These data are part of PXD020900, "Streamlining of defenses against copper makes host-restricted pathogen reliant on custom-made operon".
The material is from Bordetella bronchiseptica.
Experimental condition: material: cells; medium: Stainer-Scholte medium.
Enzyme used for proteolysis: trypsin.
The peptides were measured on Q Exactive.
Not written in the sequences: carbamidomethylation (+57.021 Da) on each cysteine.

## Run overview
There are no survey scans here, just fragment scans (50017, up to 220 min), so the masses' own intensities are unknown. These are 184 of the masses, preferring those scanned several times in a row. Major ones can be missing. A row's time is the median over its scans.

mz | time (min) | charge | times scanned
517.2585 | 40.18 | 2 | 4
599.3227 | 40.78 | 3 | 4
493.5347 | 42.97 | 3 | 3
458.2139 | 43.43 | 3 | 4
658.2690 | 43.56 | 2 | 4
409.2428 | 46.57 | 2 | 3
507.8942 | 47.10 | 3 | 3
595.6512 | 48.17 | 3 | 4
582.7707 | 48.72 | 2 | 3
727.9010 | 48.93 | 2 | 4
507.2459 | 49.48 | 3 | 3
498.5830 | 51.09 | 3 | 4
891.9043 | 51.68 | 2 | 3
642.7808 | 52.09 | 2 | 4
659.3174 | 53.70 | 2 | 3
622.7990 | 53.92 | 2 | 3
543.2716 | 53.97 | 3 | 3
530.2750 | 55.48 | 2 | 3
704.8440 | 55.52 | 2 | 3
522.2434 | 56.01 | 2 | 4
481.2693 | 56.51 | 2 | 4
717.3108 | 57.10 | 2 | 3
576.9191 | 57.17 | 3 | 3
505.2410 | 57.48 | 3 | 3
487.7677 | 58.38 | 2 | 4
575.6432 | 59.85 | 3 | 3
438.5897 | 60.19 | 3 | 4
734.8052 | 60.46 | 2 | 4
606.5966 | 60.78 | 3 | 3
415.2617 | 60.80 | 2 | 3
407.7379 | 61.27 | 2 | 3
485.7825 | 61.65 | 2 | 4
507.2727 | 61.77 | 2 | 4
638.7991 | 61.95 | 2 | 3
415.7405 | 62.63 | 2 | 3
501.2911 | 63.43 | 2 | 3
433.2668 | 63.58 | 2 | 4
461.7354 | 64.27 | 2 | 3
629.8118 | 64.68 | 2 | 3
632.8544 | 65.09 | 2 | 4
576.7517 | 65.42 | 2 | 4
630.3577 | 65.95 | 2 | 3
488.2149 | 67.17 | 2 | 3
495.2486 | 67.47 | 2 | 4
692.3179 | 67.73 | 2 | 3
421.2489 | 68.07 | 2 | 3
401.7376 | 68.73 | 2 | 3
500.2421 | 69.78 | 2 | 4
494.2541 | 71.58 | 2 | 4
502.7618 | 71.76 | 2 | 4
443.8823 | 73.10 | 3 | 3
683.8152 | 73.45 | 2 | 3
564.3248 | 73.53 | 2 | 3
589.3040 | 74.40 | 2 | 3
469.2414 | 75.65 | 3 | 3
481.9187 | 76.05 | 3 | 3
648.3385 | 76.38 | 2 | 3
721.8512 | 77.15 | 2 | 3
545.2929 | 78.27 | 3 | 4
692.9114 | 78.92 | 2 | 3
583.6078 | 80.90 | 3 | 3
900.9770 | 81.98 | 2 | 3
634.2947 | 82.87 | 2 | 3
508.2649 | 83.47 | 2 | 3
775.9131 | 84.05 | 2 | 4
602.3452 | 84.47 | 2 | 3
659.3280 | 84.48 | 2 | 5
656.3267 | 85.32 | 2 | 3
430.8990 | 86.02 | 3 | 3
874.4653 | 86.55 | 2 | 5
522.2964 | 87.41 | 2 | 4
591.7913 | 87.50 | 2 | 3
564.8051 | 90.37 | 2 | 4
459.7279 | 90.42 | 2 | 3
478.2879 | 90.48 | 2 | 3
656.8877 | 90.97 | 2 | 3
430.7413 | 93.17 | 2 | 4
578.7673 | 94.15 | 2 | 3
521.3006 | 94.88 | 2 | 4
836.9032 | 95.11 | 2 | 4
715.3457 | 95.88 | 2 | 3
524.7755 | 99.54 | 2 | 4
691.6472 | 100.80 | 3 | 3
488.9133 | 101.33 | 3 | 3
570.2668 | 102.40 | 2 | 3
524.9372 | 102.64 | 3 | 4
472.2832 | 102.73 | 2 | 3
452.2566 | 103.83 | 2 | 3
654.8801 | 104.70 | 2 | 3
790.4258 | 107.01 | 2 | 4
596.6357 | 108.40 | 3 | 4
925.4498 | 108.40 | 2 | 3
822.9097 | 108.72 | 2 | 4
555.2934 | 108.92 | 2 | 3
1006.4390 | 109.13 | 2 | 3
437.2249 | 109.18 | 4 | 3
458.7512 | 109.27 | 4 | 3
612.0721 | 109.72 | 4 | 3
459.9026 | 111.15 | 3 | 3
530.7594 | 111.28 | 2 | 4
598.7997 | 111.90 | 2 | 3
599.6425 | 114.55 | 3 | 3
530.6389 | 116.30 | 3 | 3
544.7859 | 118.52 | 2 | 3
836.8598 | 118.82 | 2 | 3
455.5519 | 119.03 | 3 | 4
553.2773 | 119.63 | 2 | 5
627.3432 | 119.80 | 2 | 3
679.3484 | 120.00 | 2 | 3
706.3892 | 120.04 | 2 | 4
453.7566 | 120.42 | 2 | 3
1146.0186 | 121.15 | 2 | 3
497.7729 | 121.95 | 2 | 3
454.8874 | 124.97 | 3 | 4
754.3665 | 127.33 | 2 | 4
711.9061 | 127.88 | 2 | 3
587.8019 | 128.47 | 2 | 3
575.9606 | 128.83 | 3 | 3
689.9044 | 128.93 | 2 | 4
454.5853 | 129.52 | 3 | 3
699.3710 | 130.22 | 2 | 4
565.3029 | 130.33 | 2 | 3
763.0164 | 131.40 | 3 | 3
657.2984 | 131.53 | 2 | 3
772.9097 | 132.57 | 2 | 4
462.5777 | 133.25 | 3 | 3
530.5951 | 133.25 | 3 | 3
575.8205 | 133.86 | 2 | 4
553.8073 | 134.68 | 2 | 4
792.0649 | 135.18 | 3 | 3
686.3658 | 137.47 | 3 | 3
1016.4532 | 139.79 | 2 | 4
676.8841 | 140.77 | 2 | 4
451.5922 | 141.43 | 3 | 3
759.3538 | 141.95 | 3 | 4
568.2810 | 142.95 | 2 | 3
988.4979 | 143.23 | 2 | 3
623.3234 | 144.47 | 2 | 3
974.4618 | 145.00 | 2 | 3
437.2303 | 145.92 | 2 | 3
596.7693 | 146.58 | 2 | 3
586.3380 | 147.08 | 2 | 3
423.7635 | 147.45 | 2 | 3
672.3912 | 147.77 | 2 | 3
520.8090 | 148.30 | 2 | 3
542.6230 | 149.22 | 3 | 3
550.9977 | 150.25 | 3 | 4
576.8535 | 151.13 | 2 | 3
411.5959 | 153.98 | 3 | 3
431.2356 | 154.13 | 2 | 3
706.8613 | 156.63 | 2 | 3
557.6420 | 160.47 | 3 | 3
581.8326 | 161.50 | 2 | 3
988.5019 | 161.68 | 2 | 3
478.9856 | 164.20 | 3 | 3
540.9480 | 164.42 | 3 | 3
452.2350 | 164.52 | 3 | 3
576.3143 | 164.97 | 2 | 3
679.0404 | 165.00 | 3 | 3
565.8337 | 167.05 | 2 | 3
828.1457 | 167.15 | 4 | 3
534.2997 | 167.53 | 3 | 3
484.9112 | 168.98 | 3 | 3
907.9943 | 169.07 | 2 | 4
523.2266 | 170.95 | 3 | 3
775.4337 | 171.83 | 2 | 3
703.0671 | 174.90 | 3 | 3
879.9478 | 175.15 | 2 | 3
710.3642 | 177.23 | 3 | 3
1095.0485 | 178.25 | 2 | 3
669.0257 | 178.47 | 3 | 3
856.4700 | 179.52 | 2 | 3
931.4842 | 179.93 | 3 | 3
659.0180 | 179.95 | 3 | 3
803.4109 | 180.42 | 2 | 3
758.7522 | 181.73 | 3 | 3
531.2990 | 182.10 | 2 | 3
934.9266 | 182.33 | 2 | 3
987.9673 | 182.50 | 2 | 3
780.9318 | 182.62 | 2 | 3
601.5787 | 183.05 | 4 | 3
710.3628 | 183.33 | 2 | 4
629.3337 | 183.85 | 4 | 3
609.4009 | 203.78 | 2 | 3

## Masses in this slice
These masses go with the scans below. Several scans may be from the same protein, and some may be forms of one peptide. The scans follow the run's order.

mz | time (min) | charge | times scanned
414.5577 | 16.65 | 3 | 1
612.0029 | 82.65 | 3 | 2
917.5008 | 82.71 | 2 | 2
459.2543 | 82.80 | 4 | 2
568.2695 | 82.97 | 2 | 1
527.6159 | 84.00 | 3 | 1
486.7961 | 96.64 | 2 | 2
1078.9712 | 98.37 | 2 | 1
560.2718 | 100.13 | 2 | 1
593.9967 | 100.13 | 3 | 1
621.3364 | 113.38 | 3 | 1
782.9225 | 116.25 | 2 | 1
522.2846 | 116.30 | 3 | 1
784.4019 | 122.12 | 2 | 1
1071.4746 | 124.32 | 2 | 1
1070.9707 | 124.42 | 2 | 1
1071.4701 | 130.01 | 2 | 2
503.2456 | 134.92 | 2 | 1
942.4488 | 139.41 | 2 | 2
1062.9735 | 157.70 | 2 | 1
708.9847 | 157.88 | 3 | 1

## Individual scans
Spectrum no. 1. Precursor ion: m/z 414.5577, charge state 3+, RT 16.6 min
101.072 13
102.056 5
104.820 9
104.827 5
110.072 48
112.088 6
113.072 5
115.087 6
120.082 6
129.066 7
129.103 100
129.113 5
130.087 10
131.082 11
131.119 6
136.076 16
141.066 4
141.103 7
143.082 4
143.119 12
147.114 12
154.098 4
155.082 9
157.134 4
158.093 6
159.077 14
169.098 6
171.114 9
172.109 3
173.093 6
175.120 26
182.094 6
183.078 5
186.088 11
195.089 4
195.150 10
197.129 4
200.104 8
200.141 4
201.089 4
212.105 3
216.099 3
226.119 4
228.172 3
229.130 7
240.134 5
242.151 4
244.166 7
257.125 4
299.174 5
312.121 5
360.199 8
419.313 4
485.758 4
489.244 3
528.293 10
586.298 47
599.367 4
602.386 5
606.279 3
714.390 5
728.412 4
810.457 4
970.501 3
Assigned peaks: 175.120 = y1 +R, 360.199 = y3 +QG, 489.244 = y4 +E, 586.298 = y5 +P, 714.390 = y6 +K, 970.501 = y10, 485.758 = y10++, 159.077 = b2 +TG, 158.093 = y1-NH3, 141.066 = b2-H2O, 131.082 = a2, 244.166 = a3, 186.088 = internal GAG, 200.104 = internal AGA, 242.151 = internal LGA, 257.125 = internal GAGA, 299.174 = internal GLGA, 101.072 = imm(Q), 102.056 = imm(E), 112.088 = imm(R-NH3), 129.113 = imm(R)
Peptide call: TGLGAGAKPEQGR [almost certain, 99%]
Protein: Cell division protein FtsZ (ftsZ, A0ABR4RDJ6)

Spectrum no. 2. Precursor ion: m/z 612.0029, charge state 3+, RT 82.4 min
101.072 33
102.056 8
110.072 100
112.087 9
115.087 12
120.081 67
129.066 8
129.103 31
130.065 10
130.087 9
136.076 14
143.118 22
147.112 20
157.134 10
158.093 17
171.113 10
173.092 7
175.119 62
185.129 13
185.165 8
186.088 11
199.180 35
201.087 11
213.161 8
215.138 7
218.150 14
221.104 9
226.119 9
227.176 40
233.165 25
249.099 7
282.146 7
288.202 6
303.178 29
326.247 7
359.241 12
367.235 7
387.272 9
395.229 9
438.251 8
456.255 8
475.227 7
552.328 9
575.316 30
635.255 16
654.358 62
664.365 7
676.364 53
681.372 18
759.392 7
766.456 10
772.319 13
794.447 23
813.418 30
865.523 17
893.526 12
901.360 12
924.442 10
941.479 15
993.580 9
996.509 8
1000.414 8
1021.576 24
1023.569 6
Assigned peaks: 175.119 = y1 +R, 288.202 = y2 +L, 359.241 = y3 +A, 575.316 = y5 +SE, 676.364 = y6 +T, 813.418 = y7 +H, 941.479 = y8 +Q, 201.087 = b2 +EA, 456.255 = b4 +VR, 681.372 = b6 +PQ, 794.447 = b7 +L, 893.526 = b8 +V, 1021.576 = b9 +Q, 158.093 = y1-NH3, 924.442 = y8-NH3, 282.146 = b3-H2O, 438.251 = b4-H2O, 102.056 = a1, 173.092 = a2, 766.456 = a7, 865.523 = a8, 993.580 = a9, 143.118 = internal AV-CO, 157.134 = internal AL-CO, 171.113 = internal AV, 185.129 = internal AL, 185.165 = internal LV-CO, 213.161 = internal LV, 226.119 = internal PQ, 101.072 = imm(Q), 110.072 = imm(H), 112.087 = imm(R-NH3)
Peptide call: EAVRPQLVQHTSEALR [almost certain, 99%]
Protein: Cell division protein FtsZ (ftsZ, A0ABR4RDJ6)

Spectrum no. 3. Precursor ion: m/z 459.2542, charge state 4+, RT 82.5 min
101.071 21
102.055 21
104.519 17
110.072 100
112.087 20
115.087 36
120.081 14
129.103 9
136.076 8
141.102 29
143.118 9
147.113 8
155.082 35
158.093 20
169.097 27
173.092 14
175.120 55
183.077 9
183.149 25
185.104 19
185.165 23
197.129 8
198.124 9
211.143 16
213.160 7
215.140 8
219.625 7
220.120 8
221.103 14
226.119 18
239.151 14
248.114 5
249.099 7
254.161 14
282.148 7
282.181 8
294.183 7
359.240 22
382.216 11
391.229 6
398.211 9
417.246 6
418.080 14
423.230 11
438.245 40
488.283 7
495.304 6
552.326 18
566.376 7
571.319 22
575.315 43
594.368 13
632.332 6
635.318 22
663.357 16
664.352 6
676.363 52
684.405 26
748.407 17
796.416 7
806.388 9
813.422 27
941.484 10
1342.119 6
Same neutral mass as scan 2, in a different charge state and at about the same time. Shared peaks include scan 2's y1, y3, y5, y6, y7 and y8.
Assigned peaks: 175.120 = y1 +R, 359.240 = y3 +AL, 488.283 = y4 +E, 575.315 = y5 +S, 676.363 = y6 +T, 813.422 = y7 +H, 941.484 = y8 +Q, 158.093 = y1-NH3, 398.211 = y7-H2O++, 183.077 = b2-H2O, 282.148 = b3-H2O, 438.245 = b4-H2O, 219.625 = b4-H2O++, 220.120 = b4-NH3++, 663.357 = b6-H2O, 102.055 = a1, 173.092 = a2, 185.165 = internal LV-CO, 198.124 = internal PQ-CO, 213.160 = internal LV, 226.119 = internal PQ, 254.161 = internal RP, 495.304 = internal RPQL, 101.071 = imm(Q), 110.072 = imm(H), 112.087 = imm(R-NH3)
Peptide call: EAVRPQLVQHTSEALR [highly likely, 90%]
Protein: Cell division protein FtsZ (ftsZ, A0ABR4RDJ6)

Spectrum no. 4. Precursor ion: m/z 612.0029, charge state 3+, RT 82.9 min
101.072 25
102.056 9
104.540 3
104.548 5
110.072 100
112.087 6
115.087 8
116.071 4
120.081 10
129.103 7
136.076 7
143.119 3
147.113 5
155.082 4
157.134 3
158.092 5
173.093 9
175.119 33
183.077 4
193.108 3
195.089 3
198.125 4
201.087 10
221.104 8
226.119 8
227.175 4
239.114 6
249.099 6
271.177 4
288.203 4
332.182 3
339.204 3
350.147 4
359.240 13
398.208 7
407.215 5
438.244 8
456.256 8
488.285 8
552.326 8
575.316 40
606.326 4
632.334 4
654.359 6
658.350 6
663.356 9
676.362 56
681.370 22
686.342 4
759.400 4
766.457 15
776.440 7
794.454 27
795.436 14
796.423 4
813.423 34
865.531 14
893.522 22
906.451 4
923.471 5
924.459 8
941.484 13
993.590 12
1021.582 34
Same precursor as scan 2. Recurring here: scan 2's b9, y1, y2, y3, y5, y6, y7 and y8.
Assigned peaks: 175.119 = y1 +R, 288.203 = y2 +L, 359.240 = y3 +A, 488.285 = y4 +E, 575.316 = y5 +S, 676.362 = y6 +T, 813.423 = y7 +H, 407.215 = y7++, 941.484 = y8 +Q, 201.087 = b2 +EA, 456.256 = b4 +VR, 681.370 = b6 +PQ, 794.454 = b7 +L, 893.522 = b8 +V, 1021.582 = b9 +Q, 158.092 = y1-NH3, 271.177 = y2-NH3, 658.350 = y6-H2O, 398.208 = y7-H2O++, 923.471 = y8-H2O, 924.459 = y8-NH3, 183.077 = b2-H2O, 438.244 = b4-H2O, 663.356 = b6-H2O, 332.182 = b6-H2O++, 776.440 = b7-H2O, 102.056 = a1, 173.093 = a2, 766.457 = a7, 865.531 = a8, 993.590 = a9, 606.326 = precursor-NH3+++, 198.125 = internal PQ-CO, 221.104 = internal HT-H2O, 226.119 = internal PQ, 239.114 = internal HT, 339.204 = internal PQL, 101.072 = imm(Q), 110.072 = imm(H), 112.087 = imm(R-NH3)
Peptide call: EAVRPQLVQHTSEALR [almost certain, 99%]
Protein: Cell division protein FtsZ (ftsZ, A0ABR4RDJ6)

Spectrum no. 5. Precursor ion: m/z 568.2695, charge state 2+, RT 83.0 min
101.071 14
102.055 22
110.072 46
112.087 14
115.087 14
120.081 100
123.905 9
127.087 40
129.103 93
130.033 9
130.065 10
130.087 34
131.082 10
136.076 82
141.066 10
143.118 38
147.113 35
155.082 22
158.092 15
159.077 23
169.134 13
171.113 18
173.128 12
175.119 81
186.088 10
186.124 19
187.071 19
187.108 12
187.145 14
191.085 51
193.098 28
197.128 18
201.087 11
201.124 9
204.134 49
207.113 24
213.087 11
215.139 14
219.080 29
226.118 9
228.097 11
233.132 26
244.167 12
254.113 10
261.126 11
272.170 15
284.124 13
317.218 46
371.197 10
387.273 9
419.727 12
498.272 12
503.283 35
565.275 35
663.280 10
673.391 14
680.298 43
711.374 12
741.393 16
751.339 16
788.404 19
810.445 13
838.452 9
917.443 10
Assigned peaks: 147.113 = y1 +K, 204.134 = y2 +G, 317.218 = y3 +L, 503.283 = y5 +GE, 673.391 = y7 +GI, 788.404 = y8 +D, 219.080 = b2 +M[+15.9949]A, 129.103 = y1-H2O, 130.087 = y1-NH3, 186.124 = y2-H2O, 187.108 = y2-NH3, 155.082 = b2-CH4SO, 284.124 = b3-CH4SO, 191.085 = a2, 102.055 = imm(E)
Peptide call: M[+15.9949]AEDGIGELGK [almost certain, 99%]
Protein: Cell division protein FtsZ (ftsZ, A0ABR4RDJ6)

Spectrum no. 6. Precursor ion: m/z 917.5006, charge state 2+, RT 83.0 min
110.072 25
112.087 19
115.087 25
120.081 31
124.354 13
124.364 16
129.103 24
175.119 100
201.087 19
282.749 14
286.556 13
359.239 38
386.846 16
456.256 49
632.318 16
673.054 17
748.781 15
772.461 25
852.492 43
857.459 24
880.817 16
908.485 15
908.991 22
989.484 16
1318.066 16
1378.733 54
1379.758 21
The same neutral mass as scan 2, at another charge. Recurring here: scan 2's b2, b4, y1 and y3.
Assigned peaks: 175.119 = y1 +R, 359.239 = y3 +AL, 1378.733 = y12, 201.087 = b2 +EA, 456.256 = b4 +VR, 908.485 = precursor-H2O++, 908.991 = precursor-NH3++, 110.072 = imm(H), 112.087 = imm(R-NH3)
Peptide call: EAVRPQLVQHTSEALR [highly likely, 90%]
Protein: Cell division protein FtsZ (ftsZ, A0ABR4RDJ6)

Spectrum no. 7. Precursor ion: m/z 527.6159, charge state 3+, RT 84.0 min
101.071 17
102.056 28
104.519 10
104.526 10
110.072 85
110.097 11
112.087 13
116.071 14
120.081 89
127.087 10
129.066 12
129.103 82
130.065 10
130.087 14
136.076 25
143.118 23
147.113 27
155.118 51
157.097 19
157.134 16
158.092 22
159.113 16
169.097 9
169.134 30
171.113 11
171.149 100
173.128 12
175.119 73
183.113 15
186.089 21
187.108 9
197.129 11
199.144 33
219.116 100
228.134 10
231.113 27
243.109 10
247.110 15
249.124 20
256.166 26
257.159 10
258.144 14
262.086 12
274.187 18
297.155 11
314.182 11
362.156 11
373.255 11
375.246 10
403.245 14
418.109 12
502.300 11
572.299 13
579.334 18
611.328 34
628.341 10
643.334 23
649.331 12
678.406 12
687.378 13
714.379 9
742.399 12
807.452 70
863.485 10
Assigned peaks: 175.119 = y1 +R, 572.299 = y4 +HM[+15.9949]I, 643.334 = y5 +A, 742.399 = y6 +V, 199.144 = b2 +VV, 256.166 = b3 +G, 158.092 = y1-NH3, 579.334 = y5-CH4SO, 678.406 = y6-CH4SO, 863.485 = y8-CH4SO, 171.149 = a2, 186.089 = internal GGA, 243.109 = internal GNA, 110.072 = imm(H), 112.087 = imm(R-NH3)
Peptide call: VVGVGGAGGNAVAHM[+15.9949]IR [highly likely, 90%]
Protein: Cell division protein FtsZ (ftsZ, A0ABR4RDJ6)

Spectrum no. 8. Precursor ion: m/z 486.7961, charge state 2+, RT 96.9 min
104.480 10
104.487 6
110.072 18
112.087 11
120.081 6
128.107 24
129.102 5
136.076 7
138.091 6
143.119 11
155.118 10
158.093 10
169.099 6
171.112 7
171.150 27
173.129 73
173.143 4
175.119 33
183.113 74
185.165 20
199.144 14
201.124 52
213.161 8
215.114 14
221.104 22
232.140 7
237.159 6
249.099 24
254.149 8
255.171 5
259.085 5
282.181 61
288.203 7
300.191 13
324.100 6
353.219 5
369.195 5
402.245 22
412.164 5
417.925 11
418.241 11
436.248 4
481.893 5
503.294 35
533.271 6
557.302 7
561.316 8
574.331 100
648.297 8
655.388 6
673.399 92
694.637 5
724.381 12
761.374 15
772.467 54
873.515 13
Assigned peaks: 175.119 = y1 +R, 232.140 = y2 +G, 402.245 = y4 +GL, 503.294 = y5 +T, 574.331 = y6 +A, 673.399 = y7 +V, 772.467 = y8 +V, 873.515 = y9 +T, 201.124 = b2 +VT, 300.191 = b3 +V, 158.093 = y1-NH3, 215.114 = y2-NH3, 557.302 = y6-NH3, 655.388 = y7-H2O, 183.113 = b2-H2O, 282.181 = b3-H2O, 173.129 = a2, 143.119 = internal VA-CO, 171.112 = internal VA, 171.150 = internal VV-CO, 199.144 = internal VV, 112.087 = imm(R-NH3)
Peptide call: VTVVATGLGR [almost certain, 99%]
Protein: Cell division protein FtsZ (ftsZ, A0ABR4RDJ6)

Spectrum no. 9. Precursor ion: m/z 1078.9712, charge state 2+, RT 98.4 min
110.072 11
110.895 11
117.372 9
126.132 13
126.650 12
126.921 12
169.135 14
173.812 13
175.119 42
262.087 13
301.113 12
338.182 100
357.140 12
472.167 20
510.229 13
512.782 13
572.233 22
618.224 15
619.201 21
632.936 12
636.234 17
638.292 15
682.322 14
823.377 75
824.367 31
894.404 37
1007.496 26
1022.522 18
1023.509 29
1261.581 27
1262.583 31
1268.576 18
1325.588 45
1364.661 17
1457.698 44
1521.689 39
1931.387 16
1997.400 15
Assigned peaks: 175.119 = y1 +R, 338.182 = y2 +Y, 510.229 = y4 +GD, 638.292 = y5 +Q, 823.377 = y7 +GQ, 894.404 = y8 +A, 1007.496 = y9 +L, 1268.576 = y11 +NM[+15.9949], 1325.588 = y12 +G, 1521.689 = y14 +PV, 636.234 = b6, 357.140 = b4-H2O, 472.167 = b5-NH3, 572.233 = b6-CH4SO, 618.224 = b6-H2O, 619.201 = b6-NH3, 262.087 = internal NM[+15.9949], 301.113 = internal QGD
Peptide call: TGTDNM[+15.9949]PVGNM[+15.9949]LAGQQGDYR [almost certain, 99%]
Protein: Cell division protein FtsZ (ftsZ, A0ABR4RDJ6)

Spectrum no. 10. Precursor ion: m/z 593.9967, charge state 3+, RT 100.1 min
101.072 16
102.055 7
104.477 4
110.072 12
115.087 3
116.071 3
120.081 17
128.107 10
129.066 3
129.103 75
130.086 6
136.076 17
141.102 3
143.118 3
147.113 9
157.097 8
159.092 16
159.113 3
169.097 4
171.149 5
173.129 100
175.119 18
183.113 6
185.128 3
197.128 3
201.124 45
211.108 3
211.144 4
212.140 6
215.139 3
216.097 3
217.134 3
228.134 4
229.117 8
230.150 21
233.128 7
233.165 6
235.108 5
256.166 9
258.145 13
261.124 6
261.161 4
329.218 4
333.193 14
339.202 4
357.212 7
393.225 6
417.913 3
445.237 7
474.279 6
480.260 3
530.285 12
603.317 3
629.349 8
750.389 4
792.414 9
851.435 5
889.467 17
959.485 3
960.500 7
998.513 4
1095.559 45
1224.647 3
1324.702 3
Assigned peaks: 175.119 = y1 +R, 474.279 = y4 +GNK, 603.317 = y5 +E, 750.389 = y6 +F, 851.435 = y7 +T, 998.513 = y8 +F, 1095.559 = y9 +P, 1324.702 = y11 +TK, 201.124 = b2 +TV, 258.145 = b3 +G, 357.212 = b4 +V, 183.113 = b2-H2O, 339.202 = b4-H2O, 173.129 = a2, 230.150 = a3, 329.218 = a4, 129.103 = internal VG-CO, 157.097 = internal VG, 256.166 = internal VGV, 102.055 = imm(E), 120.081 = imm(F)
Peptide call: TVGVVTKPFTFEGNKR [almost certain, 99%]
Protein: Cell division protein FtsZ (ftsZ, A0ABR4RDJ6)

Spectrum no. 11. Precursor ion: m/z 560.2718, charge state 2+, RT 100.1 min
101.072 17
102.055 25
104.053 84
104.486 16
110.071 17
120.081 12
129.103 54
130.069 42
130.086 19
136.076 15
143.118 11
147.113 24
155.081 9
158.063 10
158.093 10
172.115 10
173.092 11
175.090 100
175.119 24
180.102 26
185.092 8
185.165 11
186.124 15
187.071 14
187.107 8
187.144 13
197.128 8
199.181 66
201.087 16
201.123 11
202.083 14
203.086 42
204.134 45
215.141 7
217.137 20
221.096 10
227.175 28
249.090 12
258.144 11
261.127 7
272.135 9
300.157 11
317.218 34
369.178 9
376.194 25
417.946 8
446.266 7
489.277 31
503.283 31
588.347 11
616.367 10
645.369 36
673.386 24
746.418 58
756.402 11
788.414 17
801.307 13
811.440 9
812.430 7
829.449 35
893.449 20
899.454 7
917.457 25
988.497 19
Relative to scan 5, this peptide measures about 16.00 Da lighter. Recurring here: that scan's y1, y2, y3, y5, y7 and y8. Moved by the same mass: scan 5's b2 to 203.086.
Assigned peaks: 147.113 = y1 +K, 204.134 = y2 +G, 317.218 = y3 +L, 446.266 = y4 +E, 503.283 = y5 +G, 616.367 = y6 +I, 673.386 = y7 +G, 788.414 = y8 +D, 917.457 = y9 +E, 988.497 = y10 +A, 203.086 = b2 +MA, 129.103 = y1-H2O, 130.086 = y1-NH3, 186.124 = y2-H2O, 187.107 = y2-NH3, 899.454 = y9-H2O, 175.090 = a2, 300.157 = internal IGE, 102.055 = imm(E), 104.053 = imm(M)
Peptide call: MAEDGIGELGK [almost certain, 99%]
Protein: Cell division protein FtsZ (ftsZ, A0ABR4RDJ6)
Likely also present: ILM[+15.9949]TGVLSNR (2+), giving 175.119 = y1, 227.175 = b2, 376.194 = y3, 489.277 = y4, 588.347 = y5, 645.369 = y6, 746.418 = y7, 893.449 = y8

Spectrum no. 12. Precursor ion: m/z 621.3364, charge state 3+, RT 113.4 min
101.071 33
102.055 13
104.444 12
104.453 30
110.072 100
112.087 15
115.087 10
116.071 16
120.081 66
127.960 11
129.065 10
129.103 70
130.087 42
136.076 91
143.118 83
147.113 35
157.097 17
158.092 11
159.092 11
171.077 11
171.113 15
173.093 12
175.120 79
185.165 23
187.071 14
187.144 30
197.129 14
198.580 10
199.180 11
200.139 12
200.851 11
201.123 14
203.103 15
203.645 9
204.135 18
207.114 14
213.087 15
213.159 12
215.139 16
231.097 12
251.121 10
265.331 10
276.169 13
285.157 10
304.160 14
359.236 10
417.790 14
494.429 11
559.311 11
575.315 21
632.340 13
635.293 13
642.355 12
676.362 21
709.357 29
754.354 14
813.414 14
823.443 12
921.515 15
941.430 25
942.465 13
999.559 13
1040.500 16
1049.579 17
Assigned peaks: none
Peptide call: no reliable match

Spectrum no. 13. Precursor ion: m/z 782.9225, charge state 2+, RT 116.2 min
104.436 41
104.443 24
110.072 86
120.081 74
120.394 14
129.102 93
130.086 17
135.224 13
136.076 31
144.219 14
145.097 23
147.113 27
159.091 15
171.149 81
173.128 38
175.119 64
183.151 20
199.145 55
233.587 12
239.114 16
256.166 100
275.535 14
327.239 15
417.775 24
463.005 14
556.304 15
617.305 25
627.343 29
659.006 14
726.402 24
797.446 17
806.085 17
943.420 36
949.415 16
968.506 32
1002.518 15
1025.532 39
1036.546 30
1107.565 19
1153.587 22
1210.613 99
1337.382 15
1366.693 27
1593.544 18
Relative to scan 7, this peptide measures about 16.00 Da lighter. Shared peaks include that scan's b2, b3 and y1. Shifted by that mass: that scan's y4 to 556.304, y5 to 627.343, y6 to 726.402.
Assigned peaks: 175.119 = y1 +R, 556.304 = y4 +HMI, 627.343 = y5 +A, 726.402 = y6 +V, 797.446 = y7 +A, 968.506 = y9 +GN, 1025.532 = y10 +G, 1153.587 = y12 +GA, 1210.613 = y13 +G, 1366.693 = y15 +GV, 199.145 = b2 +VV, 256.166 = b3 +G, 171.149 = a2, 110.072 = imm(H)
Peptide call: VVGVGGAGGNAVAHMIR [almost certain, 99%]
Protein: Cell division protein FtsZ (ftsZ, A0ABR4RDJ6)

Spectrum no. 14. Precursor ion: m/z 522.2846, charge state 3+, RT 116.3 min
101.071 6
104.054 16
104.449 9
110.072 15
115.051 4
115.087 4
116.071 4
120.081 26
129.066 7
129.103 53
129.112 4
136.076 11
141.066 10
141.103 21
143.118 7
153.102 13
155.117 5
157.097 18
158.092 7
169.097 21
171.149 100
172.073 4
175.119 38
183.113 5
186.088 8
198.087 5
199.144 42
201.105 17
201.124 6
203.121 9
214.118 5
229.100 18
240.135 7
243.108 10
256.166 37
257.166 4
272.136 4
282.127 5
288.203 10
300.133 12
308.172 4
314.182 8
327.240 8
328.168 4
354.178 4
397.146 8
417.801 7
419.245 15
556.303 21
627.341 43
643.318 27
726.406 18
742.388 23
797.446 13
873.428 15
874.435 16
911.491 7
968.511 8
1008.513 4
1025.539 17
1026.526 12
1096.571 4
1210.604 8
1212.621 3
Same neutral mass as scan 13, in a different charge state and at about the same time. Recurring here: scan 13's y1, y4, y5, y6, y7, y9, y10 and y13.
Assigned peaks: 175.119 = y1 +R, 288.203 = y2 +I, 419.245 = y3 +M, 556.303 = y4 +H, 627.341 = y5 +A, 726.406 = y6 +V, 797.446 = y7 +A, 911.491 = y8 +N, 968.511 = y9 +G, 1025.539 = y10 +G, 1096.571 = y11 +A, 1210.604 = y13 +GG, 199.144 = b2 +VV, 256.166 = b3 +G, 158.092 = y1-NH3, 1008.513 = y10-NH3, 171.149 = a2, 101.071 = internal GA-CO, 115.051 = internal GG, 129.066 = internal GA, 129.103 = internal VG-CO, 157.097 = internal VG, 172.073 = internal GN, 186.088 = internal NA, 214.118 = internal GVG, 243.108 = internal GNA, 300.133 = internal AGGN, 308.172 = internal VAH, 104.054 = imm(M), 110.072 = imm(H), 129.112 = imm(R)
Peptide call: VVGVGGAGGNAVAHMIR [almost certain, 99%]
Protein: Cell division protein FtsZ (ftsZ, A0ABR4RDJ6)

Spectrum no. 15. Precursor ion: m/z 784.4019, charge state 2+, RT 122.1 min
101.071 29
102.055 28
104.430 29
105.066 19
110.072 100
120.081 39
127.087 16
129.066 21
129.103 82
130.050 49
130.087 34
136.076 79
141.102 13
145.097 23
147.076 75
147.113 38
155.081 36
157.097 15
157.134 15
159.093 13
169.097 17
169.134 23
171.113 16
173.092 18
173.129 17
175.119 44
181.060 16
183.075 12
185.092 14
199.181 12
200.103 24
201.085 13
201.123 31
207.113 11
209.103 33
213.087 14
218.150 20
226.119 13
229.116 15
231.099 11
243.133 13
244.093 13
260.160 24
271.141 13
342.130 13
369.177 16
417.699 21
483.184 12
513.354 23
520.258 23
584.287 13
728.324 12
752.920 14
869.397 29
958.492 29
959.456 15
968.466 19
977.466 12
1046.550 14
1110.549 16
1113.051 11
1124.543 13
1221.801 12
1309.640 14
Assigned peaks: none
Peptide call: no reliable match

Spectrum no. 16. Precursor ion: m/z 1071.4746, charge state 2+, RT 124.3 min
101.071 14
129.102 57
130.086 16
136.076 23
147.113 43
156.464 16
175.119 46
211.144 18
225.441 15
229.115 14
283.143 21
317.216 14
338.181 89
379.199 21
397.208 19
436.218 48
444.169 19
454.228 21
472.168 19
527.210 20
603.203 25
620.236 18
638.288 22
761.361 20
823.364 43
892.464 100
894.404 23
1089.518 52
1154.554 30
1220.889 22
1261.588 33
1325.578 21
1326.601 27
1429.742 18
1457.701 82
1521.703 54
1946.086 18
Assigned peaks: 175.119 = y1 +R, 338.181 = y2 +Y, 638.288 = y5 +QGD, 823.364 = y7 +GQ, 894.404 = y8 +A, 1325.578 = y12, 1521.703 = y14 +PV, 761.361 = y14++, 620.236 = b6, 1261.588 = y12-CH4SO, 1457.701 = y14-CH4SO, 472.168 = b5-NH3, 603.203 = b6-NH3, 101.071 = imm(Q), 136.076 = imm(Y)
Peptide call: TGTDNMPVGNM[+15.9949]LAGQQGDYR at M+1 [highly likely, 90%]
Protein: Cell division protein FtsZ (ftsZ, A0ABR4RDJ6)

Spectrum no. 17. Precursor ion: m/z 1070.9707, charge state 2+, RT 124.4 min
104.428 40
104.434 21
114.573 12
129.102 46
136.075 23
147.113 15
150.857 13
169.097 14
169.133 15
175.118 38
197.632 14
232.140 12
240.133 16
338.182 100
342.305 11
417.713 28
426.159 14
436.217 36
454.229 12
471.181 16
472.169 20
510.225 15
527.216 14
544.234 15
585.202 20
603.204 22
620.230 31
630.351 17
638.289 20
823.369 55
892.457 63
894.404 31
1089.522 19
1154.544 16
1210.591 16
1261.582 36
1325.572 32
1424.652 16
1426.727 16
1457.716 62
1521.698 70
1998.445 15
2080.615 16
Relative to scan 9, the neutral mass is about 16.00 Da lighter. Shared peaks include that scan's y1, y2, y4, y5, y7, y8, y12 and y14. Shifted by that mass: that scan's b6 to 620.230.
Assigned peaks: 175.118 = y1 +R, 338.182 = y2 +Y, 510.225 = y4 +GD, 638.289 = y5 +Q, 823.369 = y7 +GQ, 894.404 = y8 +A, 1154.544 = y10 +M[+15.9949]L, 1325.572 = y12 +GN, 1424.652 = y13 +V, 1521.698 = y14 +P, 620.230 = b6, 1261.582 = y12-CH4SO, 1457.716 = y14-CH4SO, 471.181 = b5-H2O, 472.169 = b5-NH3, 603.204 = b6-NH3, 136.075 = imm(Y)
Peptide call: TGTDNMPVGNM[+15.9949]LAGQQGDYR [almost certain, 99%]
Protein: Cell division protein FtsZ (ftsZ, A0ABR4RDJ6)

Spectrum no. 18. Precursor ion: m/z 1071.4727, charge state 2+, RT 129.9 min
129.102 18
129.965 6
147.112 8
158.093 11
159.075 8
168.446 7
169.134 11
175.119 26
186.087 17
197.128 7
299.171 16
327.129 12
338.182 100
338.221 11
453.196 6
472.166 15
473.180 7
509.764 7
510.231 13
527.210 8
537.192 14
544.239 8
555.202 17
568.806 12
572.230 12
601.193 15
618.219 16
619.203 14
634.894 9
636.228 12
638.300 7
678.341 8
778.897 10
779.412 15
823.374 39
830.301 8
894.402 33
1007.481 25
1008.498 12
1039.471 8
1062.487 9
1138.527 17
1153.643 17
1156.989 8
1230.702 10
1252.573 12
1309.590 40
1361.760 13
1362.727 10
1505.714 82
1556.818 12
Assigned peaks: 175.119 = y1 +R, 338.182 = y2 +Y, 510.231 = y4 +GD, 823.374 = y7 +GQQ, 894.402 = y8 +A, 1007.481 = y9 +L, 1138.527 = y10 +M, 1252.573 = y11 +N, 1309.590 = y12 +G, 1505.714 = y14 +PV, 159.075 = b2 +TG, 636.228 = b6, 158.093 = y1-NH3, 472.166 = b5-NH3, 572.230 = b6-CH4SO, 618.219 = b6-H2O, 619.203 = b6-NH3, 169.134 = internal PV-CO, 186.087 = internal GQ, 197.128 = internal PV
Peptide call: TGTDNM[+15.9949]PVGNMLAGQQGDYR at M+1 [almost certain, 99%]
Protein: Cell division protein FtsZ (ftsZ, A0ABR4RDJ6)

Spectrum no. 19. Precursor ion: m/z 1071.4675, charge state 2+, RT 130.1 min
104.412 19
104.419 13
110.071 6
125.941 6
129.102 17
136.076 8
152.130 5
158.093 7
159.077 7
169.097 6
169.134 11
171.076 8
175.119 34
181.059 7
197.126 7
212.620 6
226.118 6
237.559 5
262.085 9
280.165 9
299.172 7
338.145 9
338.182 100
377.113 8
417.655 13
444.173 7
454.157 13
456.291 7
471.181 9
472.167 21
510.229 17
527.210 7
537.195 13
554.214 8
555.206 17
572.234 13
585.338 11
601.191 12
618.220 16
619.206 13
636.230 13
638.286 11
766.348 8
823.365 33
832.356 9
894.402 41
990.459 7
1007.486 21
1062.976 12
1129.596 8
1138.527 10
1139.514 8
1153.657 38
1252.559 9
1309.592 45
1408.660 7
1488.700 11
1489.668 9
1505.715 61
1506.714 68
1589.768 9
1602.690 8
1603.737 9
Assigned peaks: 175.119 = y1 +R, 338.182 = y2 +Y, 510.229 = y4 +GD, 638.286 = y5 +Q, 766.348 = y6 +Q, 823.365 = y7 +G, 894.402 = y8 +A, 1007.486 = y9 +L, 1138.527 = y10 +M, 1252.559 = y11 +N, 1309.592 = y12 +G, 1408.660 = y13 +V, 1505.715 = y14 +P, 159.077 = b2 +TG, 636.230 = b6, 832.356 = b8 +PV, 158.093 = y1-NH3, 990.459 = y9-NH3, 1488.700 = y14-NH3, 471.181 = b5-H2O, 472.167 = b5-NH3, 572.234 = b6-CH4SO, 618.220 = b6-H2O, 619.206 = b6-NH3, 169.134 = internal PV-CO, 197.126 = internal PV, 262.085 = internal NM[+15.9949], 377.113 = internal DNM[+15.9949], 136.076 = imm(Y), 1506.714 = y14 iso1
Peptide call: TGTDNM[+15.9949]PVGNMLAGQQGDYR at M+1 [almost certain, 99%]
Protein: Cell division protein FtsZ (ftsZ, A0ABR4RDJ6)

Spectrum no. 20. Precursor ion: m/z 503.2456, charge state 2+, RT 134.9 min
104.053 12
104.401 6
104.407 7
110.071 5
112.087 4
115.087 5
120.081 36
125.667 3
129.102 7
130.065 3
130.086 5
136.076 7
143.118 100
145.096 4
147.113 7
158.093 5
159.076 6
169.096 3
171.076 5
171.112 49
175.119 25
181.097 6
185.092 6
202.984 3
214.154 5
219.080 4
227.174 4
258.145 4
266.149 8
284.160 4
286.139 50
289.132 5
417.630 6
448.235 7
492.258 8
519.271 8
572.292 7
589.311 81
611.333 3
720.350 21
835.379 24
Assigned peaks: 175.119 = y1 +R, 492.258 = y4 +SVM, 589.311 = y5 +P, 720.350 = y6 +M, 835.379 = y7 +D, 171.112 = b2 +GL, 286.139 = b3 +D, 158.093 = y1-NH3, 289.132 = y2-NH3, 143.118 = a2, 258.145 = a3, 185.092 = internal PS, 266.149 = internal PSV-H2O, 284.160 = internal PSV, 104.053 = imm(M), 112.087 = imm(R-NH3)
Peptide call: GLDMPSVMR [almost certain, 99%]
Protein: Cell division protein FtsZ (ftsZ, A0ABR4RDJ6)

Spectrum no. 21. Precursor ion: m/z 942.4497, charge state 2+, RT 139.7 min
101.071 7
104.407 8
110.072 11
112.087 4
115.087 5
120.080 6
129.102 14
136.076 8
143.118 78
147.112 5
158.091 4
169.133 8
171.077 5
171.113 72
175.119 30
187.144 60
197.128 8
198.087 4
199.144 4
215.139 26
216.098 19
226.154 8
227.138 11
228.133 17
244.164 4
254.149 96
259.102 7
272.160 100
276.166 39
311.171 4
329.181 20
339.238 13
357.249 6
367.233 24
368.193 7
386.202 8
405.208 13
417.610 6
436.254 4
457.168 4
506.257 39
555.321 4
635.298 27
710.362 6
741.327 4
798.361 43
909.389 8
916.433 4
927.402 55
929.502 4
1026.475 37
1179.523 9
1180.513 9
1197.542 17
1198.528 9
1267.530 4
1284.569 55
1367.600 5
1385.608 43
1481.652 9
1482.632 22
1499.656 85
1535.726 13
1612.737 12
Assigned peaks: none
Peptide call: unidentified

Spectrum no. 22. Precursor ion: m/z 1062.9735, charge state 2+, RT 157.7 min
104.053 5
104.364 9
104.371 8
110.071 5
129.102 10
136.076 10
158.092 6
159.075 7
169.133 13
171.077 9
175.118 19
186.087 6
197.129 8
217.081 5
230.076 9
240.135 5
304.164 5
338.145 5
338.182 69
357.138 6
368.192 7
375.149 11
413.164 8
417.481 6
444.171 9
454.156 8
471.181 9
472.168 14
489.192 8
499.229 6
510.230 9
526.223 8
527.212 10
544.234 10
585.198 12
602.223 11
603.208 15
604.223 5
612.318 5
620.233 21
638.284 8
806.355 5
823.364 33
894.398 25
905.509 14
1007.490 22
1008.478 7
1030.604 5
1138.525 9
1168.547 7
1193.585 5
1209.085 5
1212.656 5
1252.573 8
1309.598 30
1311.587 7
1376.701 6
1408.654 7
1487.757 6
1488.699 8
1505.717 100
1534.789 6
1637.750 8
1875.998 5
Against scan 17, the neutral mass is about 15.99 Da lighter. Shared peaks include that scan's b6, y1, y2, y4, y5, y7 and y8. Shifted by that mass: that scan's y10 to 1138.525, y12 to 1309.598, y13 to 1408.654, y14 to 1505.717.
Assigned peaks: 175.118 = y1 +R, 338.182 = y2 +Y, 510.230 = y4 +GD, 638.284 = y5 +Q, 823.364 = y7 +GQ, 894.398 = y8 +A, 1007.490 = y9 +L, 1138.525 = y10 +M, 1252.573 = y11 +N, 1309.598 = y12 +G, 1408.654 = y13 +V, 1505.717 = y14 +P, 159.075 = b2 +TG, 375.149 = b4 +TD, 489.192 = b5 +N, 620.233 = b6 +M, 158.092 = y1-NH3, 806.355 = y7-NH3, 1488.699 = y14-NH3, 357.138 = b4-H2O, 471.181 = b5-H2O, 472.168 = b5-NH3, 602.223 = b6-H2O, 603.208 = b6-NH3, 169.133 = internal PV-CO, 186.087 = internal GQ, 197.129 = internal PV, 217.081 = internal TD, 230.076 = internal DN, 368.192 = internal PVGN, 499.229 = internal PVGNM, 612.318 = internal PVGNML, 104.053 = imm(M), 136.076 = imm(Y)
Peptide call: TGTDNMPVGNMLAGQQGDYR [almost certain, 99%]
Protein: Cell division protein FtsZ (ftsZ, A0ABR4RDJ6)

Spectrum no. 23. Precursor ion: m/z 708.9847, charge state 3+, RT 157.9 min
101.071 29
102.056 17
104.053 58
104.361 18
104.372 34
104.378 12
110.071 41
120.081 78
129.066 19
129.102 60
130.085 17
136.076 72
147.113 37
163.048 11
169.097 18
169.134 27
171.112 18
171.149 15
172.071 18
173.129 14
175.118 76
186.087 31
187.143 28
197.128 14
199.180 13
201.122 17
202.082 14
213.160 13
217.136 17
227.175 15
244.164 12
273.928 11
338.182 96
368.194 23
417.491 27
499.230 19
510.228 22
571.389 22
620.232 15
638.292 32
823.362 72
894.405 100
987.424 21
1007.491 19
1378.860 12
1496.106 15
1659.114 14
The same neutral mass as scan 22, at another charge and at about the same time. Shared peaks include scan 22's b6, y1, y2, y4, y5, y7, y8 and y9.
Assigned peaks: 175.118 = y1 +R, 338.182 = y2 +Y, 510.228 = y4 +GD, 638.292 = y5 +Q, 823.362 = y7 +GQ, 894.405 = y8 +A, 1007.491 = y9 +L, 620.232 = b6, 987.424 = b10, 129.066 = internal AG, 169.134 = internal PV-CO, 172.071 = internal GN, 186.087 = internal GQ, 197.128 = internal PV, 368.194 = internal PVGN, 499.230 = internal PVGNM, 101.071 = imm(Q), 104.053 = imm(M), 136.076 = imm(Y)
Peptide call: TGTDNMPVGNMLAGQQGDYR [highly likely, 90%]
Protein: Cell division protein FtsZ (ftsZ, A0ABR4RDJ6)

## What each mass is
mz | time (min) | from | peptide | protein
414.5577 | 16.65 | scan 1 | TGLGAGAKPEQGR | ftsZ
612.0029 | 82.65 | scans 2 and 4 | EAVRPQLVQHTSEALR | ftsZ
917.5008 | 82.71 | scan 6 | EAVRPQLVQHTSEALR | ftsZ
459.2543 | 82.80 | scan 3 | EAVRPQLVQHTSEALR | ftsZ
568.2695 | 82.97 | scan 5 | M[+15.9949]AEDGIGELGK | ftsZ
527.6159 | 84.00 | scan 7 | VVGVGGAGGNAVAHM[+15.9949]IR | ftsZ
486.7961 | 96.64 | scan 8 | VTVVATGLGR | ftsZ
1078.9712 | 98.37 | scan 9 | TGTDNM[+15.9949]PVGNM[+15.9949]LAGQQGDYR | ftsZ
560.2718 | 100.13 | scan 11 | MAEDGIGELGK | ftsZ
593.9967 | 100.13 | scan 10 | TVGVVTKPFTFEGNKR | ftsZ
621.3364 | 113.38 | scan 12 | not assigned | -
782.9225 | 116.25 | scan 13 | VVGVGGAGGNAVAHMIR | ftsZ
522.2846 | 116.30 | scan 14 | VVGVGGAGGNAVAHMIR | ftsZ
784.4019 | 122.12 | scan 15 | not assigned | -
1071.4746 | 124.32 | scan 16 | TGTDNMPVGNM[+15.9949]LAGQQGDYR at M+1 | ftsZ
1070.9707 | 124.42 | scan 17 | TGTDNMPVGNM[+15.9949]LAGQQGDYR | ftsZ
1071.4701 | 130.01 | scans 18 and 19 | TGTDNM[+15.9949]PVGNMLAGQQGDYR at M+1 | ftsZ
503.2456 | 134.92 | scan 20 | GLDMPSVMR | ftsZ
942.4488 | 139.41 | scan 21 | not assigned | -
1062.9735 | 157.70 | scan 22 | TGTDNMPVGNMLAGQQGDYR | ftsZ
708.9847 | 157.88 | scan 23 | TGTDNMPVGNMLAGQQGDYR | ftsZ

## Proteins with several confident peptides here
- Scans 1, 2, 3, 4, 5, 6, 7, 8, 9, 10, 11, 13, 14, 16, 17, 18, 19, 20, 22 and 23: 8 peptides of Cell division protein FtsZ (ftsZ, A0ABR4RDJ6). These scans cover residues 18-34, 66-78, 127-142, 145-155 and 308-362 of its 394 residues.